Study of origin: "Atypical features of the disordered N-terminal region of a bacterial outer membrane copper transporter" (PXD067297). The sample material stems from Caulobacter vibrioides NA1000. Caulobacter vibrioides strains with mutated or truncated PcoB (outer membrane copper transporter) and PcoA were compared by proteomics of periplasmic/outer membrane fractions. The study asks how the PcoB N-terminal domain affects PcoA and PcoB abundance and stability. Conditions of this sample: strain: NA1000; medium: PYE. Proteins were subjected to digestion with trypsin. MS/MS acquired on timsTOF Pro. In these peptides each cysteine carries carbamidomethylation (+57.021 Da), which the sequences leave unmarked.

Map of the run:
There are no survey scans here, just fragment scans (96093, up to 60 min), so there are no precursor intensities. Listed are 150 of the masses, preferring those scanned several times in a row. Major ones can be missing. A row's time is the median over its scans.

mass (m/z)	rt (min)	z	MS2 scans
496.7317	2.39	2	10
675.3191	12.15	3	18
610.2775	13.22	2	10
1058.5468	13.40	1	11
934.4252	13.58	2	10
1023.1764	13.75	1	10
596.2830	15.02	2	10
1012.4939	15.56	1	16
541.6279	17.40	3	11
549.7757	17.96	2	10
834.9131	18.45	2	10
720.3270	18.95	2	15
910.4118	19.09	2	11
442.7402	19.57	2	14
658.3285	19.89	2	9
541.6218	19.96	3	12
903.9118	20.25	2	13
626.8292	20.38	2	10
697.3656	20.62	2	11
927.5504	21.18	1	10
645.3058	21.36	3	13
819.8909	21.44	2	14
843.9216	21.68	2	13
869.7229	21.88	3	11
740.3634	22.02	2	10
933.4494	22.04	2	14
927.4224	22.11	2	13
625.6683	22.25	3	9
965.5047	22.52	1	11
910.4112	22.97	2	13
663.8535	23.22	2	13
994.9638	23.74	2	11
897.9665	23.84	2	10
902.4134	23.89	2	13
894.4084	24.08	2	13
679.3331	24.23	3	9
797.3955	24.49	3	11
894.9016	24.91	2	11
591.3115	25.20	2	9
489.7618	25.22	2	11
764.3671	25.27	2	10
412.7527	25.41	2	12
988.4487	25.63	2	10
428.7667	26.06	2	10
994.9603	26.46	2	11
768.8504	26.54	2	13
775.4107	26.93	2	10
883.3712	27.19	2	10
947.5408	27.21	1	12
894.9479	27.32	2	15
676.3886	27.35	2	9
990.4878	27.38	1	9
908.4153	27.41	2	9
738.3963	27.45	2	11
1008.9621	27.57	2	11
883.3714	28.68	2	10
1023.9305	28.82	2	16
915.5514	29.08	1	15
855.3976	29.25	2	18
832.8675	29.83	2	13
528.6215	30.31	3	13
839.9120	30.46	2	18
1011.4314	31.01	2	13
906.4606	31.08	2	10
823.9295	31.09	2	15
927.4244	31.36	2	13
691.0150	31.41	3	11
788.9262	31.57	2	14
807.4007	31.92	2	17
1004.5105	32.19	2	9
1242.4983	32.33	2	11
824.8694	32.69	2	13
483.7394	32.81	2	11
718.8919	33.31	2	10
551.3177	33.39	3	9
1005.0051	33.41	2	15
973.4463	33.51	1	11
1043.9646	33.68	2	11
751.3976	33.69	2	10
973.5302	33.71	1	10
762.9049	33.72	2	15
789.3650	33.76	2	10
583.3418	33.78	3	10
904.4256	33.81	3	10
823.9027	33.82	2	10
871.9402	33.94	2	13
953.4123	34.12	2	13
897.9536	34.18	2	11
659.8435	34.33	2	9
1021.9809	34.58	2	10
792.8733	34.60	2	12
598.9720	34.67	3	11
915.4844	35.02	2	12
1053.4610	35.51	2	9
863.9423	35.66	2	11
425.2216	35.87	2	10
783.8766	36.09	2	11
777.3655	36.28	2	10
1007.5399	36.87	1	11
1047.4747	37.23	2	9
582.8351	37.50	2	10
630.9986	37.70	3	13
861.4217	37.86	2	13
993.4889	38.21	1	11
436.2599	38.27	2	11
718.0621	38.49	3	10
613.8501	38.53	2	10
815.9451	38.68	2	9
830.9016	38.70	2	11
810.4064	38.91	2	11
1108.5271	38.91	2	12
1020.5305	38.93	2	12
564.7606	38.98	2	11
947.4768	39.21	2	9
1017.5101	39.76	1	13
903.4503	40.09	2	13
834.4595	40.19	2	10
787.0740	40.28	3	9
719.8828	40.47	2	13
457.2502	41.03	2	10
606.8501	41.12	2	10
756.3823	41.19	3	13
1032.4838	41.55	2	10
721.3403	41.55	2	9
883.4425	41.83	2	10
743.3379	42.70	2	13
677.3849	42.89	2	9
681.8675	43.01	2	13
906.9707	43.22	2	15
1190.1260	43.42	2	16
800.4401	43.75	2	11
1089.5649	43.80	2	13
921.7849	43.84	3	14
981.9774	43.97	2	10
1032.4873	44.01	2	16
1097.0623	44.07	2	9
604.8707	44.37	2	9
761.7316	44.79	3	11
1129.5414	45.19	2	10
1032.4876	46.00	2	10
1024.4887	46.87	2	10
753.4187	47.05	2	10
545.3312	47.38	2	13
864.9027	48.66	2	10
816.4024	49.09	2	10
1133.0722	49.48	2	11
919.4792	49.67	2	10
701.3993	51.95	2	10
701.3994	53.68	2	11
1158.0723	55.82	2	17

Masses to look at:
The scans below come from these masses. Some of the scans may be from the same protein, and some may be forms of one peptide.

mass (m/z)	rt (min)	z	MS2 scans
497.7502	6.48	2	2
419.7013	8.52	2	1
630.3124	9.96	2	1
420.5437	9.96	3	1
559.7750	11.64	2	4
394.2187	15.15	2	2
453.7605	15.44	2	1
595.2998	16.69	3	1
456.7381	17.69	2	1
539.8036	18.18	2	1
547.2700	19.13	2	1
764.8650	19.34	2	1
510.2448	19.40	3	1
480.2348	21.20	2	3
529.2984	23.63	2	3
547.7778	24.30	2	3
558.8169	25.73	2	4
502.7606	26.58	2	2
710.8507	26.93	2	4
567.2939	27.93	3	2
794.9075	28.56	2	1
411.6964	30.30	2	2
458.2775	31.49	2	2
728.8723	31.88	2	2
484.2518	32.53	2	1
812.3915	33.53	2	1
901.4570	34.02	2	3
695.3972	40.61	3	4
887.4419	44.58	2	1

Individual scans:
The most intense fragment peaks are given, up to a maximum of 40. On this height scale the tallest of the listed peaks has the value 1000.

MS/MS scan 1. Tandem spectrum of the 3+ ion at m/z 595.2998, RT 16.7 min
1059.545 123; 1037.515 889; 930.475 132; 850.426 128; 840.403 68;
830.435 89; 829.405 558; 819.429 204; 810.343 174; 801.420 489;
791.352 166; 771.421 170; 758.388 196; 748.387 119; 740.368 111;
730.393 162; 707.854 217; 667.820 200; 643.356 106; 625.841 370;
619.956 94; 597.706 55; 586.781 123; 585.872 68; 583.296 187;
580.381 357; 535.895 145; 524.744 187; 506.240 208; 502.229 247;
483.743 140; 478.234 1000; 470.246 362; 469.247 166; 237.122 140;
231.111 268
Labelled peaks: y4 506.240; y8++ 478.234; b8 758.388; b9 829.405; b10++ 483.743; b11 1037.515; b12++ 583.296; b8-H2O 740.368; a9 801.420
Candidate: VRDGTAASAHAQLMEAR
Reliability: fairly high
Source protein: Phosphotransferase family protein (CCNA_00301, A0A0H3C4Z9)

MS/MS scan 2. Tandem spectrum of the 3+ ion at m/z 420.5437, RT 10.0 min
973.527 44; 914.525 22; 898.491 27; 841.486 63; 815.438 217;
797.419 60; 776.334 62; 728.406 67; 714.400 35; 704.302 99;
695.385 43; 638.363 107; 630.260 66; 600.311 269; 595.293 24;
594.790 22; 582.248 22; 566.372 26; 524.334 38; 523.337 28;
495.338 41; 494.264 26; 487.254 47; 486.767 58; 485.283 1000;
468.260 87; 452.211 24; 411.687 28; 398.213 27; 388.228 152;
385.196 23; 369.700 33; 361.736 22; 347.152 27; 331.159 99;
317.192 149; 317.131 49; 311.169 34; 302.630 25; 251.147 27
Labelled peaks: y3 317.192; y4 388.228; y5 485.283; y6 600.311; y7 728.406; y8 815.438; y12++ 594.790; y5-NH3 468.260; y8-H2O 797.419; int(PAAA) 311.169; int(CGV) 317.131; int(SKD) 331.159; y12++ iso1 595.293
Candidate: AGCGVSKDPAAAR
Reliability: high
Source protein: peptidoglycan lytic exotransglycosylase (CCNA_03856, A0A0H3CDC9)

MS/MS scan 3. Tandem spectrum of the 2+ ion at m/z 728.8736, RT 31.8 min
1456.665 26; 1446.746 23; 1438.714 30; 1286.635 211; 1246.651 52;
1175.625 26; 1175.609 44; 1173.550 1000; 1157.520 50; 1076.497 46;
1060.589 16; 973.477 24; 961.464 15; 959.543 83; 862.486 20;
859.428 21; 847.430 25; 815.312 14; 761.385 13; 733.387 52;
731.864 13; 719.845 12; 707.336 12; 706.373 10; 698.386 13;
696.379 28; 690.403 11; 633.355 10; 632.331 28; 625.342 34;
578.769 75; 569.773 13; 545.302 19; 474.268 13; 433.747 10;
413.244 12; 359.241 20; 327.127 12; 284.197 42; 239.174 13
Labelled peaks: y3 359.241; y4 474.268; y5 545.302; y6 632.331; y7 733.387; y8 847.430; y9 961.464; y10 1076.497; y11 1173.550; y12 1286.635; b3 284.197; y11-NH3++ 578.769; b7-NH3 707.336
Candidate: GLLPDNNTSADAIR
Reliability: high
Source protein: peptidoglycan lytic exotransglycosylase (CCNA_03856, A0A0H3CDC9)

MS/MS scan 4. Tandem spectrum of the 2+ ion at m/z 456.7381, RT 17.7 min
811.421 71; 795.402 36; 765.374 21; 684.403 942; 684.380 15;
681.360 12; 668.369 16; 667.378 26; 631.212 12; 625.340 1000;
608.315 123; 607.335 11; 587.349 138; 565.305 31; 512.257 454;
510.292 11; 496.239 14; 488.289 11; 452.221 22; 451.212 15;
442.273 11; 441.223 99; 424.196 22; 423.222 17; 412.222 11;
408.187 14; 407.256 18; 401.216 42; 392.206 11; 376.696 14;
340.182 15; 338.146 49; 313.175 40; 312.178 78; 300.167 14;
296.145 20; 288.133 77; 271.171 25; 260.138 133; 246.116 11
Labelled peaks: y2 312.178; y3 441.223; y4 512.257; y5 625.340; y5++ 313.175; y6 811.421; b2 288.133; b3 401.216; y3-NH3 424.196; y5-H2O 607.335; y5-NH3 608.315; a2 260.138; int(AEH) 338.146
Candidate: TWLAEHR
Reliability: high
Source protein: peptidoglycan lytic exotransglycosylase (CCNA_03856, A0A0H3CDC9)

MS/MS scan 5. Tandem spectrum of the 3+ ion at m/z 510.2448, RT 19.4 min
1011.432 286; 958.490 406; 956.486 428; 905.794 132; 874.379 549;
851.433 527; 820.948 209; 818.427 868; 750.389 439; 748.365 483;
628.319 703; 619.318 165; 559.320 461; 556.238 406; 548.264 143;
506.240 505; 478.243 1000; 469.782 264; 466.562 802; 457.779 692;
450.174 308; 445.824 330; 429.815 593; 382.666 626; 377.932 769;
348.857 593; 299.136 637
Labelled peaks: y4 506.240; y5 619.318; y7 818.427; y8++ 478.243; y12++ 628.319; y10-H2O++ 548.264; b7-H2O 556.238; b9-H2O++ 382.666
Candidate: DGTAASAHAQLMEAR
Reliability: fairly high
Source protein: Phosphotransferase family protein (CCNA_00301, A0A0H3C4Z9)

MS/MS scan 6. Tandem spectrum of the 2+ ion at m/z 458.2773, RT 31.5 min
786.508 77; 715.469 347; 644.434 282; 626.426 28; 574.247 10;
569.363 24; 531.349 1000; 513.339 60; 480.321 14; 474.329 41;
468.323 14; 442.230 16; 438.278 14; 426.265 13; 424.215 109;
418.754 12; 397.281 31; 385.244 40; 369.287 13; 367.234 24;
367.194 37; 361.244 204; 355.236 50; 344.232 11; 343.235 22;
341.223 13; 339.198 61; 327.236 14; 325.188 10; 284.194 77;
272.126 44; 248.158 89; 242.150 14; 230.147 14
Labelled peaks: y2 248.158; y3 361.244; y4 474.329; y5 531.349; y6 644.434; y7 715.469; y8 786.508; b3 272.126; b5 442.230; y2-H2O 230.147; y3-H2O 343.235; y5-H2O 513.339; y6-H2O 626.426; y8-NH3++ 385.244; b4-H2O 367.194; b5-H2O 424.215; int(AIG) 242.150; int(IGI) 284.194; int(AIGI) 355.236; int(IGIL) 397.281
Candidate: EAAIGILTK
Reliability: high
Source protein: CarD-family transcriptional regulator (CCNA_00690, A0A0H3C7K7)

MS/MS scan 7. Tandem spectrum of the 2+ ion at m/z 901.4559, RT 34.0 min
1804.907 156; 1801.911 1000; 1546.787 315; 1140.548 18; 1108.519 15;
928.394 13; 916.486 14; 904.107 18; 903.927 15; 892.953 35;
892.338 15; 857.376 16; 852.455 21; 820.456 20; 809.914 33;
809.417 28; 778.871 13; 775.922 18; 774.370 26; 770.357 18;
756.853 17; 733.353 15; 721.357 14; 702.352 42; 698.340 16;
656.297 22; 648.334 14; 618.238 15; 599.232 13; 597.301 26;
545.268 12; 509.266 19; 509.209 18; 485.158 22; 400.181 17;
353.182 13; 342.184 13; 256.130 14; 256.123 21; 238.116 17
Labelled peaks: y6 702.352; y8 916.486; y14 1546.787; y15++ 809.417; b3 256.130; b4 353.182; b6 597.301; b3-H2O 238.116; precursor-NH3++ 892.953; precursor 1801.911; int(PPF) 342.184; int(QEAA) 400.181; y15++ iso1 809.914
Candidate: SPAPPFTTSTLQQEAAR
Reliability: fairly high
Source protein: DNA topoisomerase 1 (topA, A0A0H3CA12)

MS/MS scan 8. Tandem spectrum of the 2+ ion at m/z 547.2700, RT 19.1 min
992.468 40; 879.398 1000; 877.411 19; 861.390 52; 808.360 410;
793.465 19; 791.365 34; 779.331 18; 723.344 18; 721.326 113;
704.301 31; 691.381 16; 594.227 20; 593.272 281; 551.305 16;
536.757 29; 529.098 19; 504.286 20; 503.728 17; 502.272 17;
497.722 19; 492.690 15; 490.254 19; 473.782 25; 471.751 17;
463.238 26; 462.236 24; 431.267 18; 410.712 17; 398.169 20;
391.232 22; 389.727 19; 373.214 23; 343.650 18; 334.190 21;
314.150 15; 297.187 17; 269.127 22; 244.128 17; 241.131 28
Labelled peaks: y4 462.236; y5 593.272; y6 721.326; y7 808.360; y8 879.398; y9 992.468; b4 373.214; y6-NH3 704.301; y8-H2O 861.390
Candidate: TIASQMESAR
Reliability: high
Source protein: DNA topoisomerase 1 (topA, A0A0H3CA12)

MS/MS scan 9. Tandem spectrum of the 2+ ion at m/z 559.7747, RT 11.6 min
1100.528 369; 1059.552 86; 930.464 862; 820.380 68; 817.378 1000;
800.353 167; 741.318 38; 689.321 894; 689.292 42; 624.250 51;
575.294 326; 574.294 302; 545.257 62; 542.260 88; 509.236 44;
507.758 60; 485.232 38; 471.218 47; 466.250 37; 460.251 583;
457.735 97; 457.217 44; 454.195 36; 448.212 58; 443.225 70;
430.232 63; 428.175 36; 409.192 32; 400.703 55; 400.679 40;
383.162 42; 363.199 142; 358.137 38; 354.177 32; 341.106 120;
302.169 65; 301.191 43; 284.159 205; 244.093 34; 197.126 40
Labelled peaks: none
Candidate: unidentified

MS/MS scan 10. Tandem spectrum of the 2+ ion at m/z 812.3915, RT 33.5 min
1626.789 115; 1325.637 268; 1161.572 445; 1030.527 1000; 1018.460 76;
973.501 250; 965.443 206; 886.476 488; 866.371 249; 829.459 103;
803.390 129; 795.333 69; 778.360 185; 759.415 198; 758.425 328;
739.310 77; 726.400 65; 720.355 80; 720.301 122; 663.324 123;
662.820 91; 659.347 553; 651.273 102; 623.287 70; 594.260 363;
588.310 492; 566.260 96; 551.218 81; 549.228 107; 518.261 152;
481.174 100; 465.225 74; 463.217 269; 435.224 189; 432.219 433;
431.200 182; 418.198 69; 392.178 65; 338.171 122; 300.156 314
Labelled peaks: y4 432.219; y6 588.310; y7 659.347; y8 758.425; y9 829.459; y10 886.476; y11 973.501; y12 1030.527; y13 1161.572; y14++ 662.820; b3 300.156; b4 463.217; b5 594.260; b6 651.273; b8 795.333; b9 866.371; b10 965.443; y10-NH3++ 435.224; b7-H2O 720.301; b11-H2O 1018.460; a6 623.287; precursor-H2O++ 803.390; int(DLY) 392.178; y14++ iso1 663.324
Candidate: ADLYMGSGAVAGVEAGR
Reliability: high
Source protein: peptidoglycan lytic exotransglycosylase (CCNA_03856, A0A0H3CDC9)

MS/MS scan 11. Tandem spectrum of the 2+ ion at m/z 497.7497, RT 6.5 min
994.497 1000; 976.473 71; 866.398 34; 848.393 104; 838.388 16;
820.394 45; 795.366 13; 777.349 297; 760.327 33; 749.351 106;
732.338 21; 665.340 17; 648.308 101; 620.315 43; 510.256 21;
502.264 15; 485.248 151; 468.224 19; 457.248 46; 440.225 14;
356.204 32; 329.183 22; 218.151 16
Labelled peaks: y2 218.151; y4 510.256; y7 838.388; b3 356.204; b4 485.248; b5 648.308; b6 777.349; b7 848.393; y3-H2O 329.183; y6-H2O 749.351; y7-H2O 820.394; b4-NH3 468.224; b6-NH3 760.327; a4 457.248; a5 620.315; precursor 994.497
Candidate: RAQEYEAK
Reliability: high
Source protein: CarD-family transcriptional regulator (CCNA_00690, A0A0H3C7K7)

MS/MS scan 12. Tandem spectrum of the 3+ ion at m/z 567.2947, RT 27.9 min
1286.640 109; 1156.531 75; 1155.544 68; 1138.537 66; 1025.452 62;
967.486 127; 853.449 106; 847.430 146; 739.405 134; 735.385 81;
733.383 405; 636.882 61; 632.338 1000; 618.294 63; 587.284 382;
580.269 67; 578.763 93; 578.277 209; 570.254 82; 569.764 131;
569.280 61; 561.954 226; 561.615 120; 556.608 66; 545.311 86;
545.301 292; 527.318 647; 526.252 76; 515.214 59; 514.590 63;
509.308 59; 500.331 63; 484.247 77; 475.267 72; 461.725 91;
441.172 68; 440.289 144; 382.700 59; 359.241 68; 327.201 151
Against scan 3, the neutral mass is about 243.13 Da heavier. The peaks in common include scan 3's y3, y5, y6, y7, y8 and y12. Moved by the same mass: that scan's b3 to 527.318 (b5 here).
Labelled peaks: y3 359.241; y5 545.301; y6 632.338; y7 733.383; y8 847.430; y11++ 587.284; y12 1286.640; b5 527.318; b7 739.405; b8 853.449; b9 967.486; b9++ 484.247; b11 1155.544; b11++ 578.277; y11-NH3 1156.531; y11-NH3++ 578.763; b5-H2O 509.308; b10-NH3++ 526.252; b11-NH3 1138.537; b11-H2O++ 569.280; b11-NH3++ 569.764; precursor-NH3+++ 561.615; int(PDNN) 441.172; precursor-NH3+++ iso1 561.954
Candidate: DKGLLPDNNTSADAIR
Reliability: high
Source protein: peptidoglycan lytic exotransglycosylase (CCNA_03856, A0A0H3CDC9)

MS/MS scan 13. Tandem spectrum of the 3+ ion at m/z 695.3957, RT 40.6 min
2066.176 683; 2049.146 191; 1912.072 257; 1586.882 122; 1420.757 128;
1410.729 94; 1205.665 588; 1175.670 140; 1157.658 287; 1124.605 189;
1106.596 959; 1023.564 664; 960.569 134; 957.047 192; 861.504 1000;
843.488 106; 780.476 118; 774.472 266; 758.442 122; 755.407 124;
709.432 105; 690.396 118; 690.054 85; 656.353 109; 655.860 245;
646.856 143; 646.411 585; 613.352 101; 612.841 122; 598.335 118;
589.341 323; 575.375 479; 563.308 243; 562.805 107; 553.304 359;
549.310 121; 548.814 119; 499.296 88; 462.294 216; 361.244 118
Labelled peaks: y3 361.244; y4 462.294; y5 575.375; y6 646.411; y7 774.472; y8 861.504; y9 960.569; y12 1175.670; y19 1912.072; b5 499.296; b7 709.432; b8 780.476; b11 1023.564; b12 1124.605; b12++ 562.805; b14++ 655.860; b16++ 755.407; y8-H2O 843.488; y12-H2O 1157.658; b12-H2O 1106.596; b13-H2O 1205.665; b14-H2O++ 646.856; b15-H2O 1420.757
Candidate: TAGLRPLAEGGTVSQALTTLK
Reliability: high
Source protein: CarD-family transcriptional regulator (CCNA_00690, A0A0H3C7K7)

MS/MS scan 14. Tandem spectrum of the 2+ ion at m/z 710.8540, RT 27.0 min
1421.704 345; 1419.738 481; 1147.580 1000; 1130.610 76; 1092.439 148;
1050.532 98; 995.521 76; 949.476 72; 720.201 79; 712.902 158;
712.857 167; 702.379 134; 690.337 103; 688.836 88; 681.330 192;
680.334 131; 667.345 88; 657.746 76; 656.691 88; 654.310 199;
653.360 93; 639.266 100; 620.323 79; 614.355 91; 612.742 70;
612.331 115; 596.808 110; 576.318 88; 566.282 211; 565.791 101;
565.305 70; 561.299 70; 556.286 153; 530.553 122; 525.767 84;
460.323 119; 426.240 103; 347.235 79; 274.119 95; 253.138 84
Labelled peaks: y3 347.235; y9 949.476; y10 1050.532; y10++ 525.767; y11 1147.580; y12++ 654.310; b2 274.119
Candidate: LCPTCGSGQLSLK
Reliability: fairly high
Source protein: DNA topoisomerase 1 (topA, A0A0H3CA12)

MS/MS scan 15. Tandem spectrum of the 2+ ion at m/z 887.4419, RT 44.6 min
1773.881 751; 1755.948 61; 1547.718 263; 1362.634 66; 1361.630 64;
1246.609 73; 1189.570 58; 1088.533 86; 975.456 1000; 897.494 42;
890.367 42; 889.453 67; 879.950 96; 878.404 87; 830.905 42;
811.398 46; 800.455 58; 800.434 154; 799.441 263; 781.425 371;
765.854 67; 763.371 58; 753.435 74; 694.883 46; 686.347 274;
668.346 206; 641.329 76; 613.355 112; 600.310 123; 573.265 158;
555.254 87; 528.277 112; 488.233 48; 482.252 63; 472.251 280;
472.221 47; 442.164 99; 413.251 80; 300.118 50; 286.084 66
Labelled peaks: y4 472.251; y5 600.310; y6 763.371; y7 878.404; y8 975.456; y8++ 488.233; y9 1088.533; y10 1189.570; y11 1246.609; y12 1361.630; y13 1547.718; y14++ 830.905; b3 413.251; b4 528.277; b6 686.347; b7 799.441; y13-NH3++ 765.854; b6-H2O 668.346; b7-H2O 781.425; precursor 1773.881; int(LWDG) 472.221; y12 iso1 1362.634
Candidate: ILWDGTLPDYQPAER
Reliability: high
Source protein: Phosphotransferase family protein (CCNA_00301, A0A0H3C4Z9)

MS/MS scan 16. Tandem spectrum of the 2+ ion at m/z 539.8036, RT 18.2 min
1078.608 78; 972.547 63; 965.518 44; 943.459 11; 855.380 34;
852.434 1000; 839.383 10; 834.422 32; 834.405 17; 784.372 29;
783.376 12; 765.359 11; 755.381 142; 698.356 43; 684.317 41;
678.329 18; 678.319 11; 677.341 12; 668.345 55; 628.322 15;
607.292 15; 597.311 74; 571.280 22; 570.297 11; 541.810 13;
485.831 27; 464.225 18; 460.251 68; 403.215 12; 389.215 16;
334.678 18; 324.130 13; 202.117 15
Labelled peaks: y3 389.215; y4 460.251; y5 597.311; y6 668.345; y6++ 334.678; y7 755.381; y8 852.434; y9 965.518; y8-H2O 834.422; precursor 1078.608; int(PSAHA) 464.225
Candidate: LLPSAHAVDR
Reliability: high
Source protein: Phosphotransferase family protein (CCNA_00301, A0A0H3C4Z9)

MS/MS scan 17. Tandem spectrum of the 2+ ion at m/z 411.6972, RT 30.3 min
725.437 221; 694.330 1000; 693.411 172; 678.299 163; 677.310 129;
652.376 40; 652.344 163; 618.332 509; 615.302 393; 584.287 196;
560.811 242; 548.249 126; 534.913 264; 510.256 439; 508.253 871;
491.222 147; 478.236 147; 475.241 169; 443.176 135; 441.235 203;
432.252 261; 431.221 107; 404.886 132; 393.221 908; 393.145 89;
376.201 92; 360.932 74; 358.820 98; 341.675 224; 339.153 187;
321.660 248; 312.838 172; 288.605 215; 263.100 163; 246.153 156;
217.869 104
Labelled peaks: y2 246.153; y3 393.221; y4 508.253; y5 694.330; y3-NH3 376.201; y4-NH3 491.222; y5-NH3 677.310; y5-NH3++ 339.153
Candidate: GAWDFAR
Reliability: high
Source protein: Phosphotransferase family protein (CCNA_00301, A0A0H3C4Z9)

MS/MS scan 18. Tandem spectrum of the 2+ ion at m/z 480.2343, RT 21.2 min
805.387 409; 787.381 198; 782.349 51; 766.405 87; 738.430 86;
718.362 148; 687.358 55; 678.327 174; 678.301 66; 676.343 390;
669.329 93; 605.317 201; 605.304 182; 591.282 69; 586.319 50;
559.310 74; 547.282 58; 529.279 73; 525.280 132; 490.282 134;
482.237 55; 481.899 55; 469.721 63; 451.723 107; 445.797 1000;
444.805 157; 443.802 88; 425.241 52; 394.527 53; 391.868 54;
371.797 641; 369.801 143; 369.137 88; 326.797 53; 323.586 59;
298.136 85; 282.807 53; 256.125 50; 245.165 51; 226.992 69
Labelled peaks: y4 490.282; y5 605.304; y6 676.343; y7 805.387; y8++ 451.723; y7-H2O 787.381; a3 256.125
Candidate: GPEADAIMR
Reliability: high
Source protein: peptidoglycan lytic exotransglycosylase (CCNA_03856, A0A0H3CDC9)

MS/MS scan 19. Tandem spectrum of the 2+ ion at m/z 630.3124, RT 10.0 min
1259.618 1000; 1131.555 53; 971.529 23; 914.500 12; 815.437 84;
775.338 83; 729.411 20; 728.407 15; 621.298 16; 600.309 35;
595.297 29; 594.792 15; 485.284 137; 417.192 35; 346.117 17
The same neutral mass as scan 2, in a different charge state and at about the same time. The peaks in common include scan 2's y5, y6, y7, y8 and y12++.
Labelled peaks: y5 485.284; y6 600.309; y7 728.407; y8 815.437; y9 914.500; y10 971.529; y11 1131.555; y12++ 594.792; b4 346.117; b8 775.338; precursor-H2O++ 621.298; precursor 1259.618
Candidate: AGCGVSKDPAAAR
Reliability: high
Source protein: peptidoglycan lytic exotransglycosylase (CCNA_03856, A0A0H3CDC9)

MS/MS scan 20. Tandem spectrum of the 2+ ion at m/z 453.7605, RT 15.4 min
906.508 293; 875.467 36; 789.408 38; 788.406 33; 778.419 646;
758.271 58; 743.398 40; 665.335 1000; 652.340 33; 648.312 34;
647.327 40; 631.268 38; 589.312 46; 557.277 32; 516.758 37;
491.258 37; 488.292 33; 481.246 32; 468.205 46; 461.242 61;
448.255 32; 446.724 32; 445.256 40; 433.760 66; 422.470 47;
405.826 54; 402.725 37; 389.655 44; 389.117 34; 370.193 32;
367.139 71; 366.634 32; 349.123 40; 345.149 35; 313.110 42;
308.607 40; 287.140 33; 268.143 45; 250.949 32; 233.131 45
Labelled peaks: y4 461.242; y6 665.335; y7 778.419; y6-H2O 647.327; y6-NH3 648.312; precursor-NH3++ 445.256
Candidate: KLGFSAQR
Reliability: fairly high
Source protein: DNA topoisomerase 1 (topA, A0A0H3CA12)

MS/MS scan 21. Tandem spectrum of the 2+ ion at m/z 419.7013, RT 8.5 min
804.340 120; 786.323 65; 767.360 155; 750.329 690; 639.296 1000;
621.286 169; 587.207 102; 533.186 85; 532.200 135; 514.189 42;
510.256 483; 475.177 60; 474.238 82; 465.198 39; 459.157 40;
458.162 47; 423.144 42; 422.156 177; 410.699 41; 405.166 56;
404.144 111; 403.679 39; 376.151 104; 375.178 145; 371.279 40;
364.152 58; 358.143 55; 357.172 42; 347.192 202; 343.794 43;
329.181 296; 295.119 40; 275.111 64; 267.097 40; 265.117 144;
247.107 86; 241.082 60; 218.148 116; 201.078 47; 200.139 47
Labelled peaks: y2 218.148; y3 347.192; y4 510.256; y5 639.296; y6 767.360; y2-H2O 200.139; y3-H2O 329.181; y5-H2O 621.286; y6-NH3 750.329; y6-H2O++ 375.178; b4-NH3 475.177; precursor-H2O++ 410.699; int(YEA) 364.152; int(EYE-H2O) 404.144; int(EYE) 422.156
Candidate: AQEYEAK
Reliability: high
Source protein: CarD-family transcriptional regulator (CCNA_00690, A0A0H3C7K7)

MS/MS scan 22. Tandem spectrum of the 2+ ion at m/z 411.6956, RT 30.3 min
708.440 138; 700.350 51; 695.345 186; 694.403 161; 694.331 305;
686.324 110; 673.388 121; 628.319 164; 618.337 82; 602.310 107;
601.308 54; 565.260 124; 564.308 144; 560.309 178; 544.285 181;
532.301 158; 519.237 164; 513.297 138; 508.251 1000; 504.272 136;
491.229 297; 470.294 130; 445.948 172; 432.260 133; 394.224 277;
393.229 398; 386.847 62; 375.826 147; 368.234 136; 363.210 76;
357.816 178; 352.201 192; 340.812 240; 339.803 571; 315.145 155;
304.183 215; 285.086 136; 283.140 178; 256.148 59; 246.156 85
The same precursor as scan 17 and at about the same time. Recurring here: scan 17's y2, y3, y4 and y5.
Labelled peaks: y2 246.156; y3 393.229; y4 508.251; y5 694.331; b3 315.145; y4-NH3 491.229
Candidate: GAWDFAR
Reliability: fairly high
Source protein: Phosphotransferase family protein (CCNA_00301, A0A0H3C4Z9)

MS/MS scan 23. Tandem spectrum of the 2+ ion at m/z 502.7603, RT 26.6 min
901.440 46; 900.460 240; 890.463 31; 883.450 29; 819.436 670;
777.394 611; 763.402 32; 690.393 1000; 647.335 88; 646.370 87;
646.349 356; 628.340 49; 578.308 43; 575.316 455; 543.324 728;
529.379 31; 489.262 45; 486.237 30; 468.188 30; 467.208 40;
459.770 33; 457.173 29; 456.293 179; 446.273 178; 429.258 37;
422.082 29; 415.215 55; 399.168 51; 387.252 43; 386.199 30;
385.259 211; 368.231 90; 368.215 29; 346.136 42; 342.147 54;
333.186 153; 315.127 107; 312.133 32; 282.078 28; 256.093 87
Labelled peaks: y3 385.259; y4 456.293; y5 543.324; y6 690.393; y7 819.436; b3 315.127; y3-NH3 368.231
Candidate: NAEFSAPLR
Reliability: high
Source protein: peptidoglycan lytic exotransglycosylase (CCNA_03856, A0A0H3CDC9)

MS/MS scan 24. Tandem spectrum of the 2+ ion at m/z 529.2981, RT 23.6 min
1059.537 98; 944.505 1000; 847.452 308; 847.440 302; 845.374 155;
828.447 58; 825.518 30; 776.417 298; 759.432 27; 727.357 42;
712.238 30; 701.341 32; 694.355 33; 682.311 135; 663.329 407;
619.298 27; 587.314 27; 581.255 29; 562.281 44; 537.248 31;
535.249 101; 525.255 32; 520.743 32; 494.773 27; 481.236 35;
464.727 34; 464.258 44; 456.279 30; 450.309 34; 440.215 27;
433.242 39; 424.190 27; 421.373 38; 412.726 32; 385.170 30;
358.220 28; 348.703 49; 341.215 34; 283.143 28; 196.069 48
Labelled peaks: y5 433.242; y6 562.281; y7 663.329; y8 776.417; y9 847.452; y10 944.505
Candidate: LPAITEGASAK
Reliability: high
Source protein: DNA topoisomerase 1 (topA, A0A0H3CA12)

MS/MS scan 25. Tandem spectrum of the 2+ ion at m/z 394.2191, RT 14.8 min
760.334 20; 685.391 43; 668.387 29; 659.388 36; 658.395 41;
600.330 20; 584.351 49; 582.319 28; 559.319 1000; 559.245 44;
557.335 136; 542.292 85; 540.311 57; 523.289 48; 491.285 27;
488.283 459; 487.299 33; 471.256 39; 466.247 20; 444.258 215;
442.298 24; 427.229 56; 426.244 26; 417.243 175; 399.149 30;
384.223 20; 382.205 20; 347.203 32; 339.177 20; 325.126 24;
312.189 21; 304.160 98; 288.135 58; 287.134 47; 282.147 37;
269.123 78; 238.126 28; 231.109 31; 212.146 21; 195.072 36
Labelled peaks: y2 304.160; y3 417.243; y4 488.283; y5 559.319; y6 658.395; y2-NH3 287.134; y4-NH3 471.256; y5-NH3 542.292; b3-H2O 282.147
Candidate: EVAAIER
Reliability: high
Source protein: CarD-family transcriptional regulator (CCNA_00690, A0A0H3C7K7)

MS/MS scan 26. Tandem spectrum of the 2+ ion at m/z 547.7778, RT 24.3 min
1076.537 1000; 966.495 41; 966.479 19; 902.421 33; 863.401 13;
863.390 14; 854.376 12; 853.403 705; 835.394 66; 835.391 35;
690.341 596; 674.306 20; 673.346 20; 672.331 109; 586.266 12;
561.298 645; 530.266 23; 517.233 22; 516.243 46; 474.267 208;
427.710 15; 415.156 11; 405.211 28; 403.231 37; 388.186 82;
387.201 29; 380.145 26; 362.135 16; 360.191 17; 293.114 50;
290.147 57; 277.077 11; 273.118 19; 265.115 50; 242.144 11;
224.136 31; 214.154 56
Labelled peaks: y2 290.147; y3 403.231; y4 474.267; y5 561.298; y6 690.341; y7 853.403; y8 966.495; b3 405.211; y2-NH3 273.118; y6-H2O 672.331; y7-H2O 835.394; b2-H2O 224.136; b3-H2O 387.201; b3-NH3 388.186; b4-H2O 516.243; b4-NH3 517.233; b6-H2O 674.306; b8-H2O 902.421; a2 214.154; int(YE) 293.114; int(YES-H2O) 362.135; int(YES) 380.145
Candidate: QLYESALDR
Reliability: high
Source protein: CarD-family transcriptional regulator (CCNA_00690, A0A0H3C7K7)

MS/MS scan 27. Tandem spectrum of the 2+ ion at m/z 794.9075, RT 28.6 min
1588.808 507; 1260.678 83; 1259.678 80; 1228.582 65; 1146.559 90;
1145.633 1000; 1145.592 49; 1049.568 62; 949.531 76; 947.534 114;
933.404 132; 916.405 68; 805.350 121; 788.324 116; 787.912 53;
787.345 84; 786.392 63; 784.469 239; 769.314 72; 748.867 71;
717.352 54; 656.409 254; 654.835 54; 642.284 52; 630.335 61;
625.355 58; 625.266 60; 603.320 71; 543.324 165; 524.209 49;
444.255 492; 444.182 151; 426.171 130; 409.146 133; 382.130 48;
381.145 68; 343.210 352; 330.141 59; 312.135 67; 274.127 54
Labelled peaks: y3 343.210; y4 444.255; y5 543.324; y6 656.409; y7 784.469; y8 947.534; y10 1145.633; y11 1259.678; y11++ 630.335; b4 330.141; b5 444.182; b7 642.284; b8 805.350; b9 933.404; b4-H2O 312.135; b5-H2O 426.171; b6-NH3 524.209; b7-NH3 625.266; b8-H2O 787.345; b8-NH3 788.324; b12-H2O 1228.582; precursor-NH3++ 786.392; precursor 1588.808; y11 iso1 1260.678
Candidate: GGQSNPTYQLVTPAR
Reliability: high
Source protein: Phosphotransferase family protein (CCNA_00301, A0A0H3C4Z9)

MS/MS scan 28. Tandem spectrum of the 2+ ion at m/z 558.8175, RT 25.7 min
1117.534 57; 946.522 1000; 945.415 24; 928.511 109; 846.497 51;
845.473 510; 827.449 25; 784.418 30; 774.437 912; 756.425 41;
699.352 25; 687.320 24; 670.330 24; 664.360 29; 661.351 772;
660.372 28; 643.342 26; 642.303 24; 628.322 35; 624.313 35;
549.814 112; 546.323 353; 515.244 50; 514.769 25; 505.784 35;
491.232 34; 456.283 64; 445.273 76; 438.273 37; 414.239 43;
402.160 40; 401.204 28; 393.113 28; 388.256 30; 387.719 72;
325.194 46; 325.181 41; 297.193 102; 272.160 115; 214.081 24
Labelled peaks: y4 388.256; y5 445.273; y6 546.323; y7 661.351; y8 774.437; y8++ 387.719; y9 845.473; y10 946.522; b3 272.160; b5 456.283; y7-H2O 643.342; y8-H2O 756.425; y9-H2O++ 414.239; y10-H2O 928.511; b5-H2O 438.273; precursor-H2O++ 549.814; int(TALD) 401.204
Candidate: AVTALDTGGAIK
Reliability: high
Source protein: peptidoglycan lytic exotransglycosylase (CCNA_03856, A0A0H3CDC9)

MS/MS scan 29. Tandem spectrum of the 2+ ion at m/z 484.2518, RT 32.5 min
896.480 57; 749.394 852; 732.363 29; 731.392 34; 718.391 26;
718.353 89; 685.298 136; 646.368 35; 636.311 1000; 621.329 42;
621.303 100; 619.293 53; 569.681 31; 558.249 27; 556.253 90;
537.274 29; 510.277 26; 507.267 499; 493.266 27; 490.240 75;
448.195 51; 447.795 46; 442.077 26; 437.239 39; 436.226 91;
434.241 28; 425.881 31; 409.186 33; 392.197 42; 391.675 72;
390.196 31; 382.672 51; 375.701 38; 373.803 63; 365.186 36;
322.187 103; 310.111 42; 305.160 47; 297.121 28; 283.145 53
Labelled peaks: y2 322.187; y3 436.226; y4 507.267; y5 636.311; y6 749.394; y2-NH3 305.160; y4-NH3 490.240; y6-H2O 731.392; y6-NH3 732.363
Candidate: AFIEANFR
Reliability: high
Source protein: peptidoglycan lytic exotransglycosylase (CCNA_03856, A0A0H3CDC9)

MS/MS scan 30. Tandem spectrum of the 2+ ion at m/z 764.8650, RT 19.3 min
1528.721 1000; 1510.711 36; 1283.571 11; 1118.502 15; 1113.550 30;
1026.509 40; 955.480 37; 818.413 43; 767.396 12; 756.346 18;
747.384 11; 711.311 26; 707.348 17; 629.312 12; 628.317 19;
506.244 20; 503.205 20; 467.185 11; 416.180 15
Same neutral mass as scan 5, in a different charge state and at about the same time. The peaks in common include scan 5's y4, y7 and y12++.
Labelled peaks: y4 506.244; y6 747.384; y7 818.413; y8 955.480; y9 1026.509; y10 1113.550; y12++ 628.317; y14++ 707.348; b5 416.180; b6 503.205; b8 711.311; b13 1283.571; precursor-NH3++ 756.346; precursor 1528.721
Candidate: DGTAASAHAQLMEAR
Reliability: high
Source protein: Phosphotransferase family protein (CCNA_00301, A0A0H3C4Z9)

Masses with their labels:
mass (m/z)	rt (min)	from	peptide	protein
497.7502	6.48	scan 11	RAQEYEAK	CarD-family transcriptional regulator (A0A0H3C7K7)
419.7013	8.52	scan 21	AQEYEAK	CarD-family transcriptional regulator (A0A0H3C7K7)
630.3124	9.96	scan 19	AGCGVSKDPAAAR	peptidoglycan lytic exotransglycosylase (A0A0H3CDC9)
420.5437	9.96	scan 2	AGCGVSKDPAAAR	peptidoglycan lytic exotransglycosylase (A0A0H3CDC9)
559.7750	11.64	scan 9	unlabelled	-
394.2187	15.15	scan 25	EVAAIER	CarD-family transcriptional regulator (A0A0H3C7K7)
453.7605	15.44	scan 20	KLGFSAQR	topA
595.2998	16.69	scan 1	VRDGTAASAHAQLMEAR	Phosphotransferase family protein (A0A0H3C4Z9)
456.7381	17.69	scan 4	TWLAEHR	peptidoglycan lytic exotransglycosylase (A0A0H3CDC9)
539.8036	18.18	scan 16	LLPSAHAVDR	Phosphotransferase family protein (A0A0H3C4Z9)
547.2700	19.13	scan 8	TIASQMESAR	topA
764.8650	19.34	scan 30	DGTAASAHAQLMEAR	Phosphotransferase family protein (A0A0H3C4Z9)
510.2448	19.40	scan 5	DGTAASAHAQLMEAR	Phosphotransferase family protein (A0A0H3C4Z9)
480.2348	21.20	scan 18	GPEADAIMR	peptidoglycan lytic exotransglycosylase (A0A0H3CDC9)
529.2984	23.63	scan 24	LPAITEGASAK	topA
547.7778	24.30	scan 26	QLYESALDR	CarD-family transcriptional regulator (A0A0H3C7K7)
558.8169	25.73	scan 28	AVTALDTGGAIK	peptidoglycan lytic exotransglycosylase (A0A0H3CDC9)
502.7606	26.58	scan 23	NAEFSAPLR	peptidoglycan lytic exotransglycosylase (A0A0H3CDC9)
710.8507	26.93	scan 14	LCPTCGSGQLSLK	topA
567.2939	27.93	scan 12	DKGLLPDNNTSADAIR	peptidoglycan lytic exotransglycosylase (A0A0H3CDC9)
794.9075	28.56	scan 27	GGQSNPTYQLVTPAR	Phosphotransferase family protein (A0A0H3C4Z9)
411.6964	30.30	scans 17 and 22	GAWDFAR	Phosphotransferase family protein (A0A0H3C4Z9)
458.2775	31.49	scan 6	EAAIGILTK	CarD-family transcriptional regulator (A0A0H3C7K7)
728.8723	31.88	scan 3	GLLPDNNTSADAIR	peptidoglycan lytic exotransglycosylase (A0A0H3CDC9)
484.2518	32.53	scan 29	AFIEANFR	peptidoglycan lytic exotransglycosylase (A0A0H3CDC9)
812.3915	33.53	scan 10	ADLYMGSGAVAGVEAGR	peptidoglycan lytic exotransglycosylase (A0A0H3CDC9)
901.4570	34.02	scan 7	SPAPPFTTSTLQQEAAR	topA
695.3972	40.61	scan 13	TAGLRPLAEGGTVSQALTTLK	CarD-family transcriptional regulator (A0A0H3C7K7)
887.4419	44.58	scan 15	ILWDGTLPDYQPAER	Phosphotransferase family protein (A0A0H3C4Z9)

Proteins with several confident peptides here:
- Scans 1, 5, 15, 16, 17, 22, 27 and 30: 6 peptides of Phosphotransferase family protein (CCNA_00301, A0A0H3C4Z9). These scans cover residues 52-66, 78-87, 129-143, 327-343 and 350-356 of its 360 residues.
- Scans 2, 3, 4, 10, 12, 18, 19, 23, 28 and 29: 9 peptides of peptidoglycan lytic exotransglycosylase (CCNA_03856, A0A0H3CDC9). These scans cover residues 84-96, 114-121, 148-156, 254-285, 349-360 and 365-381 of its 395 residues.
- Scans 6, 11, 13, 21, 25 and 26: 6 peptides of CarD-family transcriptional regulator (CCNA_00690, A0A0H3C7K7). These scans cover residues 60-80, 93-100, 131-139, 143-149 and 153-161 of its 167 residues.
- Scans 7, 8, 14, 20 and 24: 5 peptides of DNA topoisomerase 1 (topA, A0A0H3CA12). These scans cover residues 254-278, 381-390, 438-448 and 598-610 of its 899 residues.